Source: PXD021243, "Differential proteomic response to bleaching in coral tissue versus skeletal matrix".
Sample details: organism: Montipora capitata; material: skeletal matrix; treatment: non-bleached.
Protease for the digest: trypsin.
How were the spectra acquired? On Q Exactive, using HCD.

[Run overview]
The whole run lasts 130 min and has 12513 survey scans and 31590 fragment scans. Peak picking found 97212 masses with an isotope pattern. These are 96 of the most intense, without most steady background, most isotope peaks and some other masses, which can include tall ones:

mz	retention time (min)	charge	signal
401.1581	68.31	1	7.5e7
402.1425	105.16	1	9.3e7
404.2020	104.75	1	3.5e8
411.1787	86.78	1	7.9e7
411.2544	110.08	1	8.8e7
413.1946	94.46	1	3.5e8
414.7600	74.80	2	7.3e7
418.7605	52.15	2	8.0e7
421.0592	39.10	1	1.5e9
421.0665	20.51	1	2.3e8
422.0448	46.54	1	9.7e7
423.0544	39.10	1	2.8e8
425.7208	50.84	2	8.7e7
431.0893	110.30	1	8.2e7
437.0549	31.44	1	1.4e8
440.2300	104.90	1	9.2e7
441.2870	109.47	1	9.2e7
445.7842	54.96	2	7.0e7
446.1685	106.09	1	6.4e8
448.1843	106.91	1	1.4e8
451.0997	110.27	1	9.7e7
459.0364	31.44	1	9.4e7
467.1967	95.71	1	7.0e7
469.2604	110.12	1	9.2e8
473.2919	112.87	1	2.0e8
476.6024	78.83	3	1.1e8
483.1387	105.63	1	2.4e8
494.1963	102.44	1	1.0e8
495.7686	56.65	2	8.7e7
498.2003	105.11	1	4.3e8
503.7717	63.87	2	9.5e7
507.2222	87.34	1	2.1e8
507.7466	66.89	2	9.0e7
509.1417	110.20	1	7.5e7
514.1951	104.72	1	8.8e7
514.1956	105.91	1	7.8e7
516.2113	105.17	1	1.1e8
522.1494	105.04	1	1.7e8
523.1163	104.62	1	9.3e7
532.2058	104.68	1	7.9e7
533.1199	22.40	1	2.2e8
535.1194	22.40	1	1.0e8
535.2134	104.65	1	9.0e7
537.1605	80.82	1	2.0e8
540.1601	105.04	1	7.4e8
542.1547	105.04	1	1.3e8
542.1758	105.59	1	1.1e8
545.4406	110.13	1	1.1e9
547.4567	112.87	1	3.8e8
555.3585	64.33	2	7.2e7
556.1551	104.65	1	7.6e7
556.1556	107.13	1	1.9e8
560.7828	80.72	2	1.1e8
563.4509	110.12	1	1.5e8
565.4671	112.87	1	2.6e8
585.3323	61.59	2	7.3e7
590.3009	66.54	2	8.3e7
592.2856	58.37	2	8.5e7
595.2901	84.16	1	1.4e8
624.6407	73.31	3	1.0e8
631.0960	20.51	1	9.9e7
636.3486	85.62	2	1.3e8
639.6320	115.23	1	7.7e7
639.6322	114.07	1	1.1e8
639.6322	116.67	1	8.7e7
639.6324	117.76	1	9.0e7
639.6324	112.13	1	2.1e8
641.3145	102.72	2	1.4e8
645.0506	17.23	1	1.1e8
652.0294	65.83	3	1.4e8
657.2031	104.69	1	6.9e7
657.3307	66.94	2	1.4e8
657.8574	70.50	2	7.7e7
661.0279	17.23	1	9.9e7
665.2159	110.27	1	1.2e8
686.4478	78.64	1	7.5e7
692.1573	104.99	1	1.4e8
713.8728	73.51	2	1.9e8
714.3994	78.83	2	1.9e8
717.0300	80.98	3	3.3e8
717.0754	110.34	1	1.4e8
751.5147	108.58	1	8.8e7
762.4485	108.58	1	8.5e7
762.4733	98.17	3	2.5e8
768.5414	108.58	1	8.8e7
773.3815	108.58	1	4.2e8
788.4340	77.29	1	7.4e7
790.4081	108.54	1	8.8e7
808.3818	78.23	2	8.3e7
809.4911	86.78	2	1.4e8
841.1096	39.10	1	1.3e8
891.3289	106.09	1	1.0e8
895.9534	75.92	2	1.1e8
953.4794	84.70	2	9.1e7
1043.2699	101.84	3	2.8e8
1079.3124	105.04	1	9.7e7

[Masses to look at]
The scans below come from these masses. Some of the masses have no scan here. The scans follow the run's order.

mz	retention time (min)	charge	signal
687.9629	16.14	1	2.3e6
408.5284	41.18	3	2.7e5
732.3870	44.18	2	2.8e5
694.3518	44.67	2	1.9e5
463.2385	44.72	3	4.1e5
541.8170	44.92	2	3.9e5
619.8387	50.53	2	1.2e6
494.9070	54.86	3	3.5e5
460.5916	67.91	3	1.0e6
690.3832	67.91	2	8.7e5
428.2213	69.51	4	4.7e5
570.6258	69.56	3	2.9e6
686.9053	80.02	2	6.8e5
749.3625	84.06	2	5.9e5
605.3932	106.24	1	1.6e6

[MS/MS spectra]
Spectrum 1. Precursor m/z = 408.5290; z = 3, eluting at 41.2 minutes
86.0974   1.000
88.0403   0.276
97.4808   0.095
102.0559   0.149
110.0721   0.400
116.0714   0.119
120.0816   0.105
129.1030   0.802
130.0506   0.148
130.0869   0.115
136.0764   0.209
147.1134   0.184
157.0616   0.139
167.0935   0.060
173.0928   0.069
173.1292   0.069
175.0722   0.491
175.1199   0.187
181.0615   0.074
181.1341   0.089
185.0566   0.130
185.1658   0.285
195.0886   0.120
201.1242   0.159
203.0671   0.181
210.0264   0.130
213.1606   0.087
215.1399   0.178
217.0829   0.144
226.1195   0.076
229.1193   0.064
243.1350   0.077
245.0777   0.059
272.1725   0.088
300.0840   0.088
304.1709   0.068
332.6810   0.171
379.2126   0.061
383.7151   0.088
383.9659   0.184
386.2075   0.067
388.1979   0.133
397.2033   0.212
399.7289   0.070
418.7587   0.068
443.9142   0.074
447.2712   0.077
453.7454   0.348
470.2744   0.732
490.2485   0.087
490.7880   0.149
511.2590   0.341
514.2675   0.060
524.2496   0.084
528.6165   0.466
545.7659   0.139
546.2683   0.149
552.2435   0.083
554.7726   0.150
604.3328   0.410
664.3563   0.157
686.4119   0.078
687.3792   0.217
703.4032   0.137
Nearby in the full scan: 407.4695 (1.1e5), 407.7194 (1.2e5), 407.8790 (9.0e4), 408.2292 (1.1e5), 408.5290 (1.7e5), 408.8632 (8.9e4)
Matched peaks: 175.1199 (y1 +R), 272.1725 (y2 +P), 470.2744 (y4 +PT), 304.1709 (y5++ +H), 664.3563 (y6 +G), 332.6810 (y6++), 397.2033 (y7++ +E), 453.7454 (y8++ +L), 511.2590 (y9++ +D), 554.7726 (y10++ +S), 203.0671 (b2 +DS), 388.1979 (y7-H2O++), 545.7659 (y10-H2O++), 185.0566 (b2-H2O), 300.0840 (b3-H2O), 88.0403 (a1), 175.0722 (a2), 167.0935 (int. GH-CO), 195.0886 (int. GH), 201.1242 (int. DL-CO), 215.1399 (int. LE-CO), 229.1193 (int. DL), 243.1350 (int. LE), 86.0974 (Imm-L/I), 102.0559 (Imm-E), 110.0721 (Imm-H), 546.2683 (y10-H2O++ 13C)
Leading candidate: DSDLEGHPTPR
Conf.: confident
Next best: -

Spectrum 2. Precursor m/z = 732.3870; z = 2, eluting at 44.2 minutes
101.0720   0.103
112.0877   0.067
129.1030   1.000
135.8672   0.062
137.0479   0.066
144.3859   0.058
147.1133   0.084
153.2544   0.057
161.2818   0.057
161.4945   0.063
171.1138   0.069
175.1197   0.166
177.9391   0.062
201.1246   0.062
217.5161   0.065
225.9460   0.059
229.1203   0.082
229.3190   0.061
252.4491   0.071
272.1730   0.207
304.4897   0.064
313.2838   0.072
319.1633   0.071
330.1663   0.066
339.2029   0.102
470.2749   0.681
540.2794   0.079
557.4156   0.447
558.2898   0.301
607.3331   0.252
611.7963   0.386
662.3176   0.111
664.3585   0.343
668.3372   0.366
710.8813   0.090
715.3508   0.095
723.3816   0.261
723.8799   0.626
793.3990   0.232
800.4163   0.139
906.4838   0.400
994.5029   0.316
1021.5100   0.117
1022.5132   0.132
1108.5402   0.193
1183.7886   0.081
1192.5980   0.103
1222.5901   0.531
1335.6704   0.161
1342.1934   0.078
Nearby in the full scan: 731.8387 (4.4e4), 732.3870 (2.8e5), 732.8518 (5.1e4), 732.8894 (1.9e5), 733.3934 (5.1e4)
Matched peaks: 175.1197 (y1 +R), 272.1730 (y2 +P), 470.2749 (y4 +PT), 607.3331 (y5 +H), 664.3585 (y6 +G), 793.3990 (y7 +E), 906.4838 (y8 +L), 1021.5100 (y9 +D), 330.1663 (b3 +TID), 1192.5980 (b11), 723.3816 (parent-H2O++), 112.0877 (Imm-R-NH3), 1022.5132 (y9 13C)
Leading candidate: TIDLDLEGHPTPR
Conf.: likely
Next best: -

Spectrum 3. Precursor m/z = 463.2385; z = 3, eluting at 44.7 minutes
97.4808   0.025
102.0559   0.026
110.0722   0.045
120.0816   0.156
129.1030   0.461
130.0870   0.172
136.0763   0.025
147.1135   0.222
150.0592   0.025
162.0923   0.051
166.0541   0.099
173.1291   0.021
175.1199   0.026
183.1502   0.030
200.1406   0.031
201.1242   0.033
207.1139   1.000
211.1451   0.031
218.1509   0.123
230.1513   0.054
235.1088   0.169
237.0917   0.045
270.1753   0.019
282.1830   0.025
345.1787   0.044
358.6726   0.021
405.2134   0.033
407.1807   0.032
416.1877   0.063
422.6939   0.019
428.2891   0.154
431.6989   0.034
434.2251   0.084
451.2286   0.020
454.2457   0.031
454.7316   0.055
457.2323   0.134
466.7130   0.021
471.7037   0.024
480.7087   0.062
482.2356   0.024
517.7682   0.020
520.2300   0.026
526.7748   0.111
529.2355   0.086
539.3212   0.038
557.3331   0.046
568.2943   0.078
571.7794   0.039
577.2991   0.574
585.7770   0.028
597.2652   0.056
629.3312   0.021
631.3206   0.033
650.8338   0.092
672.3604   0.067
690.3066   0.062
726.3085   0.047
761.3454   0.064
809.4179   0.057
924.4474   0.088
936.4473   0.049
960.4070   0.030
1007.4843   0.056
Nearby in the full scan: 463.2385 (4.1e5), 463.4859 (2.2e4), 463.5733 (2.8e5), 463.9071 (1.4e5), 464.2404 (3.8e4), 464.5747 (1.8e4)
Matched peaks: 147.1135 (y1 +K), 218.1509 (y2 +A), 428.2891 (y4 +PL), 557.3331 (y5 +E), 672.3604 (y6 +D), 809.4179 (y7 +H), 405.2134 (y7++), 924.4474 (y8 +D), 526.7748 (y9++ +K), 577.2991 (y10++ +T), 650.8338 (y11++ +F), 434.2251 (y11+++), 235.1088 (b2 +SF), 358.6726 (b6++), 416.1877 (b7++ +D), 960.4070 (b8 +E), 480.7087 (b8++), 529.2355 (b9++ +P), 585.7770 (b10++ +L), 129.1030 (y1-H2O), 130.0870 (y1-NH3), 200.1406 (y2-H2O), 201.1242 (y2-NH3), 539.3212 (y5-H2O), 517.7682 (y9-H2O++), 568.2943 (y10-H2O++), 407.1807 (b7-H2O++), 471.7037 (b8-H2O++), 520.2300 (b9-H2O++), 207.1139 (a2), 457.2323 (parent-H2O+++), 183.1502 (int. PL-CO), 211.1451 (int. PL), 230.1513 (int. TK), 282.1830 (int. PLA), 345.1787 (int. TKD), 482.2356 (int. TKDH), 102.0559 (Imm-E), 110.0722 (Imm-H), 120.0816 (Imm-F)
Leading candidate: SFTKDHDEPLAK
Conf.: probable
Next best: -

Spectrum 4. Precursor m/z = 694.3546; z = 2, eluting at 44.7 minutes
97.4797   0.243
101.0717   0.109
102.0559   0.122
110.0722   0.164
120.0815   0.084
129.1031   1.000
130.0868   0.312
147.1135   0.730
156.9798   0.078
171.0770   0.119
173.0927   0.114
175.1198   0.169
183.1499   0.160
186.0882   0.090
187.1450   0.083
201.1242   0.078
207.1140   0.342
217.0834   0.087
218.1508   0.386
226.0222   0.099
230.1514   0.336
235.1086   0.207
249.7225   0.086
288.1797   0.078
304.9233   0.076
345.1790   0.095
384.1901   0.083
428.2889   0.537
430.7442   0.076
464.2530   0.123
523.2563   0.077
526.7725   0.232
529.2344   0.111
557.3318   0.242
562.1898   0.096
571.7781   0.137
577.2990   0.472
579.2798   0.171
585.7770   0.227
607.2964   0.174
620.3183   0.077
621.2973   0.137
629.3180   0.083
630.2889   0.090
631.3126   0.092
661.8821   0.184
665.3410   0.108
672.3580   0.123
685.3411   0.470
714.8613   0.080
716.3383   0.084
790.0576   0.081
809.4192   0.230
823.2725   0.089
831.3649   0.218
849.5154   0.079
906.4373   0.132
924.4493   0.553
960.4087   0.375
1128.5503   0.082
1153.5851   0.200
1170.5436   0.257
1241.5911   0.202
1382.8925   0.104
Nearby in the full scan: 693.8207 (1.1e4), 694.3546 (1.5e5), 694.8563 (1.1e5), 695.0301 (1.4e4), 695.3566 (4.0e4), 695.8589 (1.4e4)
Same neutral mass as scan 3, at another charge and at about the same time. Shared peaks include scan 3's y2, y4, y5, y6, y7, y8, y9++ and y10++.
Matched peaks: 147.1135 (y1 +K), 218.1508 (y2 +A), 428.2889 (y4 +PL), 557.3318 (y5 +E), 672.3580 (y6 +D), 809.4192 (y7 +H), 924.4493 (y8 +D), 526.7725 (y9++ +K), 1153.5851 (y10 +T), 577.2990 (y10++), 235.1086 (b2 +SF), 464.2530 (b4 +TK), 579.2798 (b5 +D), 716.3383 (b6 +H), 831.3649 (b7 +D), 960.4087 (b8 +E), 529.2344 (b9++ +P), 1170.5436 (b10 +L), 585.7770 (b10++), 1241.5911 (b11 +A), 621.2973 (b11++), 129.1031 (y1-H2O), 130.0868 (y1-NH3), 201.1242 (y2-NH3), 906.4373 (y8-H2O), 207.1140 (a2), 685.3411 (parent-H2O++), 230.1514 (int. TK), 345.1790 (int. TKD), 102.0559 (Imm-E), 110.0722 (Imm-H), 120.0815 (Imm-F)
Leading candidate: SFTKDHDEPLAK
Conf.: probable
Next best: -

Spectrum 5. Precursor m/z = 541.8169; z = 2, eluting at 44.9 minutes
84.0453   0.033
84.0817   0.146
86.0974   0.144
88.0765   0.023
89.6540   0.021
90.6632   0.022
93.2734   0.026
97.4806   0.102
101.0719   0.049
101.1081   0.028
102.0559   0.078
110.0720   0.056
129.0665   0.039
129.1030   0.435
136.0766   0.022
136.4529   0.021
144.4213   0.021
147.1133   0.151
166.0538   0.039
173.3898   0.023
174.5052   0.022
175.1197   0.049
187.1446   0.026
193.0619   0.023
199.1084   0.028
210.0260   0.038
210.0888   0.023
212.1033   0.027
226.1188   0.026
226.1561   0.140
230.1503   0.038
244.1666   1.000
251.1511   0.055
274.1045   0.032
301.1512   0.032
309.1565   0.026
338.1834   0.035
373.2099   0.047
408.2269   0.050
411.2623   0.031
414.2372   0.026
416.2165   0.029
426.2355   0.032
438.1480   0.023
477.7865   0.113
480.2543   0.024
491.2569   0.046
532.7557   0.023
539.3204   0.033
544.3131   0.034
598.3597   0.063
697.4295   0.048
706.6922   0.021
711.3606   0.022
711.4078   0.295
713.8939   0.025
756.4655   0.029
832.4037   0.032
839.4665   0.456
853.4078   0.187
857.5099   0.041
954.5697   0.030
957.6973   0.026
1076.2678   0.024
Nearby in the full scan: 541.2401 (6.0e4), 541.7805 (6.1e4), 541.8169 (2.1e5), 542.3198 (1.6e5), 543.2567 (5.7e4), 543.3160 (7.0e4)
Matched peaks: 147.1133 (y1 +K), 244.1666 (y2 +P), 416.2165 (y4 +GD), 544.3131 (y5 +K), 756.4655 (y7 +VL), 857.5099 (y8 +T), 954.5697 (y9 +P), 477.7865 (y9++), 129.0665 (b2 +GA), 226.1188 (b3 +P), 426.2355 (b5 +TV), 539.3204 (b6 +L), 839.4665 (b9 +KGD), 129.1030 (y1-H2O), 226.1561 (y2-H2O), 309.1565 (b4-H2O), 408.2269 (b5-H2O), 101.0719 (a2), 199.1084 (int. PT), 301.1512 (int. KGD), 411.2623 (int. PTVL), 414.2372 (int. LKGD), 84.0817 (Imm-K-NH3), 86.0974 (Imm-L/I), 101.1081 (Imm-K)
Leading candidate: GAPTVLKGDPK
Conf.: confident
Next best: -

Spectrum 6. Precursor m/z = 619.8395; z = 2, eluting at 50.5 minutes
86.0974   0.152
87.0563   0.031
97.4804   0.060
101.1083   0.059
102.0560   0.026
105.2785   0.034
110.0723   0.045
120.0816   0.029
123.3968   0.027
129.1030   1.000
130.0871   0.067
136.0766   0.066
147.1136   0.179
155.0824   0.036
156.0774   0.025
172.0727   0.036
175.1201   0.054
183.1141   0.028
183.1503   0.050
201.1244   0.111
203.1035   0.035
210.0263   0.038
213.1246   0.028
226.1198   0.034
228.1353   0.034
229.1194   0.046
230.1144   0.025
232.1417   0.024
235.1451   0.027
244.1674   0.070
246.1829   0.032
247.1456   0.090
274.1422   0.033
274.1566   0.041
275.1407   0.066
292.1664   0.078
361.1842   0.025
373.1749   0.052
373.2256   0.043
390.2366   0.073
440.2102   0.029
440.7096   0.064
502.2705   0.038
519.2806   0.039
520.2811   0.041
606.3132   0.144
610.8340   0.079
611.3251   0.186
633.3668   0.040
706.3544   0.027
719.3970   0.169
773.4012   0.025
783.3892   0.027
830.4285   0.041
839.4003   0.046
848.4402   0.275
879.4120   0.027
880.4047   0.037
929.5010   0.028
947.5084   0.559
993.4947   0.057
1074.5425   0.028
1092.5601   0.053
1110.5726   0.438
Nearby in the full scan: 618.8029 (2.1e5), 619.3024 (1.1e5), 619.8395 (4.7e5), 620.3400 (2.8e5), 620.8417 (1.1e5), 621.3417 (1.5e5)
Matched peaks: 147.1136 (y1 +K), 246.1829 (y2 +V), 390.2366 (y4 +GS), 519.2806 (y5 +E), 606.3132 (y6 +S), 719.3970 (y7 +L), 848.4402 (y8 +E), 947.5084 (y9 +V), 1110.5726 (y10 +Y), 292.1664 (b2 +KY), 520.2811 (b4 +VE), 633.3668 (b5 +L), 993.4947 (b9), 1092.5601 (b10 +V), 129.1030 (y1-H2O), 130.0871 (y1-NH3), 830.4285 (y8-H2O), 929.5010 (y9-H2O), 274.1566 (b2-H2O), 275.1407 (b2-NH3), 373.2256 (b3-H2O), 502.2705 (b4-H2O), 1074.5425 (b10-H2O), 101.1083 (a1), 610.8340 (parent-H2O++), 611.3251 (parent-NH3++), 183.1141 (int. LS-H2O), 201.1244 (int. LS), 229.1194 (int. VE), 373.1749 (int. EGSV), 86.0974 (Imm-L/I), 102.0560 (Imm-E), 136.0766 (Imm-Y)
Leading candidate: KYVELSEGSVK
Conf.: confident
Next best: -

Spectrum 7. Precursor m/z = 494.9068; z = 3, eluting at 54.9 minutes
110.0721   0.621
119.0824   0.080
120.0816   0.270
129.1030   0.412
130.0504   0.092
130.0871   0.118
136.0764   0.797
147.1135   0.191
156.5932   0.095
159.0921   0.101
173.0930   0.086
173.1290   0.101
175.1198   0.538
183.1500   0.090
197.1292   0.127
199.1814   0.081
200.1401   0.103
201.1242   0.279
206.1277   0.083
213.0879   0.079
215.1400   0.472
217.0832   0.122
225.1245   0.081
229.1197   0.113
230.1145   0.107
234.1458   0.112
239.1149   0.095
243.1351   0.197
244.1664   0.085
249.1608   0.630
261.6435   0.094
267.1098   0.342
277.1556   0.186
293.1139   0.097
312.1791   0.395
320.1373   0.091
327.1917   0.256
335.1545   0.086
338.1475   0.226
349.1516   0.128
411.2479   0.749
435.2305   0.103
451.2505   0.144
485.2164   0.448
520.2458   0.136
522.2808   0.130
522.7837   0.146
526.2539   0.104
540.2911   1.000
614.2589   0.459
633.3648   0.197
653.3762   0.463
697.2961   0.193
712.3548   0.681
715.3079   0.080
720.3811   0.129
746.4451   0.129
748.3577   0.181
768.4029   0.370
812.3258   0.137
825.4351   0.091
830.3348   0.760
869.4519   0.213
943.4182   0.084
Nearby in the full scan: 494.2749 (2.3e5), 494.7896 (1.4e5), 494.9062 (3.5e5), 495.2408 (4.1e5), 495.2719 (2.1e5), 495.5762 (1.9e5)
Matched peaks: 175.1198 (y1 +R), 312.1791 (y2 +H), 156.5932 (y2++), 411.2479 (y3 +V), 206.1277 (y3++), 540.2911 (y4 +E), 653.3762 (y5 +L), 327.1917 (y5++), 768.4029 (y6 +D), 869.4519 (y7 +T), 435.2305 (y7++), 267.1098 (b2 +HE), 338.1475 (b3 +A), 485.2164 (b4 +F), 614.2589 (b5 +E), 715.3079 (b6 +T), 830.3348 (b7 +D), 943.4182 (b8 +L), 522.2808 (y4-H2O), 261.6435 (y4-H2O++), 320.1373 (b3-H2O), 697.2961 (b6-H2O), 349.1516 (b6-H2O++), 812.3258 (b7-H2O), 239.1149 (a2), 201.1242 (int. DL-CO), 215.1400 (int. LE-CO), 217.0832 (int. TD), 225.1245 (int. LE-H2O), 229.1197 (int. DL), 243.1351 (int. LE), 110.0721 (Imm-H), 120.0816 (Imm-F)
Leading candidate: HEAFETDLEVHR
Conf.: confident
Next best: -

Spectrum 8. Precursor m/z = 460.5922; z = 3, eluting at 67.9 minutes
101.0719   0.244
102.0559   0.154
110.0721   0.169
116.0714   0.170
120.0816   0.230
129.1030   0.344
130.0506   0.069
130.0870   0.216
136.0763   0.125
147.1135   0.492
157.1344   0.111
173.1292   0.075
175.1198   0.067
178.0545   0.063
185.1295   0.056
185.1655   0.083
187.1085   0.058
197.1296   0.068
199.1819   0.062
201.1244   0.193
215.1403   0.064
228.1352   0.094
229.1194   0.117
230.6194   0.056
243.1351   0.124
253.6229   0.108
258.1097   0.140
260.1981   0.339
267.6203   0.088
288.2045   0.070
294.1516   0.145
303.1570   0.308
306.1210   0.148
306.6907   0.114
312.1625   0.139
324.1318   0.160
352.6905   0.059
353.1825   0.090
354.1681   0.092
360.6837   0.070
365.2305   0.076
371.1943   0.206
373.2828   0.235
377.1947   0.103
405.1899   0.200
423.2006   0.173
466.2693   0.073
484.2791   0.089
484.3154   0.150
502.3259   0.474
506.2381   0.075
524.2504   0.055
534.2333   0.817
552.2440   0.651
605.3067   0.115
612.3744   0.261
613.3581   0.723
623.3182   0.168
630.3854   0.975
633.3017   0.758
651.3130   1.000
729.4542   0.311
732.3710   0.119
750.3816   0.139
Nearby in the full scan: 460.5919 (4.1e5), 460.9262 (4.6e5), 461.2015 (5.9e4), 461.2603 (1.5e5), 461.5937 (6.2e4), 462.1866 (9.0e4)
Matched peaks: 147.1135 (y1 +K), 260.1981 (y2 +L), 373.2828 (y3 +L), 502.3259 (y4 +E), 630.3854 (y5 +Q), 729.4542 (y6 +V), 365.2305 (y6++), 324.1318 (b3 +EGH), 423.2006 (b4 +V), 552.2440 (b5 +E), 651.3130 (b6 +V), 750.3816 (b7 +V), 129.1030 (y1-H2O), 130.0870 (y1-NH3), 484.3154 (y4-H2O), 612.3744 (y5-H2O), 613.3581 (y5-NH3), 306.6907 (y5-H2O++), 306.1210 (b3-H2O), 405.1899 (b4-H2O), 534.2333 (b5-H2O), 267.6203 (b5-H2O++), 633.3017 (b6-H2O), 732.3710 (b7-H2O), 102.0559 (a1), 524.2504 (a5), 623.3182 (a6), 201.1244 (int. VE-CO), 215.1403 (int. EL-CO), 228.1352 (int. VQ), 229.1194 (int. VE), 243.1351 (int. EL), 258.1097 (int. QE), 353.1825 (int. QEL-H2O), 371.1943 (int. QEL), 484.2791 (int. QELL), 101.0719 (Imm-Q), 110.0721 (Imm-H)
Leading candidate: EGHVEVVQELLK
Conf.: confident
Next best: -

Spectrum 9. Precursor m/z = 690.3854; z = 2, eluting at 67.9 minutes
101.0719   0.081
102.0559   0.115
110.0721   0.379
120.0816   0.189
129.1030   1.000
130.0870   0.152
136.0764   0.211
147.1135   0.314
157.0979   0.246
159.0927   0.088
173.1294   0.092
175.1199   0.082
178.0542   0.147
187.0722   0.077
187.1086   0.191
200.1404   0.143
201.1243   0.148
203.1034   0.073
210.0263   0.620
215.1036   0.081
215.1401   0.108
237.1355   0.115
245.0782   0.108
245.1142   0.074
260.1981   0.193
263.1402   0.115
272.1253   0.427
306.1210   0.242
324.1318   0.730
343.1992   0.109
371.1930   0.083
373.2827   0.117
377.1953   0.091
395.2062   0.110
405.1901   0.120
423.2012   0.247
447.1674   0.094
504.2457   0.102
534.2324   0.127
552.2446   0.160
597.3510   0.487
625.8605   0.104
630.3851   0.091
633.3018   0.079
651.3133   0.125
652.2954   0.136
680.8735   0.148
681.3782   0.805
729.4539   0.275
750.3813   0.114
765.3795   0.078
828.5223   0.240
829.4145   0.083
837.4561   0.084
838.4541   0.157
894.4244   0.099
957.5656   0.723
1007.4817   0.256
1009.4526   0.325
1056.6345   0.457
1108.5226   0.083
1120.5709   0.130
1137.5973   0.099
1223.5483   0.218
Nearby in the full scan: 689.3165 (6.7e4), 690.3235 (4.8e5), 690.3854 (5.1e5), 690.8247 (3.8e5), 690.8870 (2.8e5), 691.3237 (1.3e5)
Same neutral mass as scan 8, at another charge and at about the same time. Recurring here: scan 8's b5, b6, b7, y1, y2, y3, y5 and y6.
Matched peaks: 147.1135 (y1 +K), 260.1981 (y2 +L), 373.2827 (y3 +L), 630.3851 (y5 +QE), 729.4539 (y6 +V), 828.5223 (y7 +V), 957.5656 (y8 +E), 1056.6345 (y9 +V), 597.3510 (y10++ +H), 625.8605 (y11++ +G), 187.0722 (b2 +EG), 324.1318 (b3 +H), 423.2012 (b4 +V), 552.2446 (b5 +E), 651.3133 (b6 +V), 750.3813 (b7 +V), 1007.4817 (b9 +QE), 504.2457 (b9++), 1120.5709 (b10 +L), 129.1030 (y1-H2O), 130.0870 (y1-NH3), 306.1210 (b3-H2O), 405.1901 (b4-H2O), 534.2324 (b5-H2O), 633.3018 (b6-H2O), 102.0559 (a1), 395.2062 (a4), 681.3782 (parent-H2O++), 237.1355 (int. HV), 371.1930 (int. QEL), 101.0719 (Imm-Q), 110.0721 (Imm-H)
Leading candidate: EGHVEVVQELLK
Conf.: confident
Next best: -

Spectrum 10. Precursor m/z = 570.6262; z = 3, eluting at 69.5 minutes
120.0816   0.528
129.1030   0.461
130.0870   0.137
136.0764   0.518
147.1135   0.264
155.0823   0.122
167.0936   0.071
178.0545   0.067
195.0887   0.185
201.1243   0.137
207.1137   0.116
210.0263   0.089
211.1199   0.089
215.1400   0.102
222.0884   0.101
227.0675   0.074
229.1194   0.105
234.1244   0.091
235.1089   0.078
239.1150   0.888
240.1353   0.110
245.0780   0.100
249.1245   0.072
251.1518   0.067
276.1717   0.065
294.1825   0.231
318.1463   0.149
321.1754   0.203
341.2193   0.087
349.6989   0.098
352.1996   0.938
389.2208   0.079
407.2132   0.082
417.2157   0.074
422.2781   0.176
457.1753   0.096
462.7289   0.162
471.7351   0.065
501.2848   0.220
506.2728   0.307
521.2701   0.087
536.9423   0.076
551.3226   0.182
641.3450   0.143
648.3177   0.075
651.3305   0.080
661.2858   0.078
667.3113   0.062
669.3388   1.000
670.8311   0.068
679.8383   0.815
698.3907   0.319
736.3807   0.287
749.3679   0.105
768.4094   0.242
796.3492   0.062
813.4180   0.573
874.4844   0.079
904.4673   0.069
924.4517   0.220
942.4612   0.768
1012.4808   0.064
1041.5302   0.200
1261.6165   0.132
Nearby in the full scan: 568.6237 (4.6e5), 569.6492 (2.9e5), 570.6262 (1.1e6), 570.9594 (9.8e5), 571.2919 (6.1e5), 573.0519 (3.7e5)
Matched peaks: 147.1135 (y1 +K), 294.1825 (y2 +F), 422.2781 (y3 +K), 551.3226 (y4 +E), 698.3907 (y5 +F), 349.6989 (y5++), 813.4180 (y6 +D), 407.2132 (y6++), 942.4612 (y7 +E), 471.7351 (y7++), 1041.5302 (y8 +V), 521.2701 (y8++), 1261.6165 (y10 +GY), 679.8383 (y11++ +P), 736.3807 (y12++ +L), 536.9423 (y13+++ +H), 239.1150 (b2 +TH), 352.1996 (b3 +L), 506.2728 (b5 +PG), 669.3388 (b6 +Y), 768.4094 (b7 +V), 1012.4808 (b9 +ED), 129.1030 (y1-H2O), 130.0870 (y1-NH3), 276.1717 (y2-H2O), 924.4517 (y7-H2O), 462.7289 (y7-H2O++), 670.8311 (y11-H2O++), 651.3305 (b6-H2O), 211.1199 (a2), 641.3450 (a6), 155.0823 (int. PG), 201.1243 (int. VE-CO), 227.0675 (int. ED-H2O), 229.1194 (int. VE), 245.0780 (int. ED), 251.1518 (int. HL), 318.1463 (int. PGY), 417.2157 (int. PGYV), 661.2858 (int. PGYVED), 120.0816 (Imm-F), 136.0764 (Imm-Y)
Leading candidate: THLPGYVEDFEKFK
Conf.: confident
Next best: -

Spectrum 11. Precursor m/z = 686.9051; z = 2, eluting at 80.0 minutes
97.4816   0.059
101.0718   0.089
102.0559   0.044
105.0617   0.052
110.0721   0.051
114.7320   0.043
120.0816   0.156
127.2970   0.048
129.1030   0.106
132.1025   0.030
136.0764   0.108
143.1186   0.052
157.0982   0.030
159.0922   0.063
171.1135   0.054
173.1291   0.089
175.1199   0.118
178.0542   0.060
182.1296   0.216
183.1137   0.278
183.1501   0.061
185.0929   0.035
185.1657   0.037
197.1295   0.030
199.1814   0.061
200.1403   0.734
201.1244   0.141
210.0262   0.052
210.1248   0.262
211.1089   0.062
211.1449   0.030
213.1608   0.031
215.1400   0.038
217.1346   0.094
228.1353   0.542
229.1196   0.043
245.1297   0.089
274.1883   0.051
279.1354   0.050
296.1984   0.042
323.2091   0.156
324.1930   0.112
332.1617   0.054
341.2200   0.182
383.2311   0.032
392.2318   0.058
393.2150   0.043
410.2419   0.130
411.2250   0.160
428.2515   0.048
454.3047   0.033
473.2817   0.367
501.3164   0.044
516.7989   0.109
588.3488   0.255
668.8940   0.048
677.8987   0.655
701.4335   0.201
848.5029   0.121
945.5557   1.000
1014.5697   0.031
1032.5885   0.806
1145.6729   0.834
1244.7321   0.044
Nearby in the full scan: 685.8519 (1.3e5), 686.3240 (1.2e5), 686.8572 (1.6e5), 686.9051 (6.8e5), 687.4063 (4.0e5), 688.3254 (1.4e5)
Matched peaks: 175.1199 (y1 +R), 274.1883 (y2 +V), 501.3164 (y4 +QV), 588.3488 (y5 +S), 701.4335 (y6 +I), 848.5029 (y7 +F), 945.5557 (y8 +P), 473.2817 (y8++), 1032.5885 (y9 +S), 516.7989 (y9++), 1145.6729 (y10 +I), 1244.7321 (y11 +V), 228.1353 (b2 +QV), 341.2200 (b3 +I), 428.2515 (b4 +S), 1014.5697 (y9-H2O), 210.1248 (b2-H2O), 211.1089 (b2-NH3), 323.2091 (b3-H2O), 324.1930 (b3-NH3), 410.2419 (b4-H2O), 411.2250 (b4-NH3), 101.0718 (a1), 200.1403 (a2), 677.8987 (parent-H2O++), 157.0982 (int. SP-CO), 173.1291 (int. IS-CO), 183.1137 (int. IS-H2O), 185.0929 (int. SP), 185.1657 (int. VI-CO), 201.1244 (int. IS), 213.1608 (int. VI), 217.1346 (int. PF-CO), 245.1297 (int. PF), 332.1617 (int. SPF), 120.0816 (Imm-F)
Leading candidate: QVISPFISQVVR
Conf.: confident
Next best: -

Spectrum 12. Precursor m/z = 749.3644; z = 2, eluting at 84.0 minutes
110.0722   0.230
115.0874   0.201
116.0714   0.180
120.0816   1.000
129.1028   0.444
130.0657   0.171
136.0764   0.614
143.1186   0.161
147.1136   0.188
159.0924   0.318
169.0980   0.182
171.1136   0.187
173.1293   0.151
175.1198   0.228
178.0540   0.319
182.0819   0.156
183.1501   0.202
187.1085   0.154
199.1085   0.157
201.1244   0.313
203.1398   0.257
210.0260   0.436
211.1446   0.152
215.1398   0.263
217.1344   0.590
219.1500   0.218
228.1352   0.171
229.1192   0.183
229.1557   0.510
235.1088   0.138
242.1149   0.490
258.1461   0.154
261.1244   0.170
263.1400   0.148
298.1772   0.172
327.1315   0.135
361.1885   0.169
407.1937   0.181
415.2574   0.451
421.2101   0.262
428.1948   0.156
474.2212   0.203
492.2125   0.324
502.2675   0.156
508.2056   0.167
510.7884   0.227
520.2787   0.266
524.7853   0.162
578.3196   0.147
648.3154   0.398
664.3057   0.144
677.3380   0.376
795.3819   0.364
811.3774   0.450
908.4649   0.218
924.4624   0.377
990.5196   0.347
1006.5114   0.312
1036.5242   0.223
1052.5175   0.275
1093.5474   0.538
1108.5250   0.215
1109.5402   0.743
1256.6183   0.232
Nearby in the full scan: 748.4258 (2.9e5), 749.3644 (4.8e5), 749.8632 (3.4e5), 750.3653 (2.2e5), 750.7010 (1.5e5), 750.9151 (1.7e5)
Matched peaks: 182.0819 (y1 +Y), 508.2056 (y4 +PDN), 664.3057 (y5 +R), 811.3774 (y6 +F), 924.4624 (y7 +L), 1052.5175 (y8 +Q), 1109.5402 (y9 +G), 1256.6183 (y10 +F), 677.3380 (y11++ +P), 242.1149 (b3 +SGP), 990.5196 (b9), 428.1948 (b5-H2O), 327.1315 (int. PDN), 120.0816 (Imm-F), 136.0764 (Imm-Y)
Leading candidate: SGPFGQLFRPDNY
Conf.: confident
Next best: -

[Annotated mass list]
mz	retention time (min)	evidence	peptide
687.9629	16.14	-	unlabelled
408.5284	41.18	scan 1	DSDLEGHPTPR
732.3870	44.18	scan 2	TIDLDLEGHPTPR (uncertain)
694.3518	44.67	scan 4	SFTKDHDEPLAK
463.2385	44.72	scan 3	SFTKDHDEPLAK
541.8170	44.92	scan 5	GAPTVLKGDPK
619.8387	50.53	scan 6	KYVELSEGSVK
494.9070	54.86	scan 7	HEAFETDLEVHR
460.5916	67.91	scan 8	EGHVEVVQELLK
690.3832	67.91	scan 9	EGHVEVVQELLK
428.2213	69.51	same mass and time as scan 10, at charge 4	THLPGYVEDFEKFK
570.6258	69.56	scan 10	THLPGYVEDFEKFK
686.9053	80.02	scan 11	QVISPFISQVVR
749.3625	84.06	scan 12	SGPFGQLFRPDNY
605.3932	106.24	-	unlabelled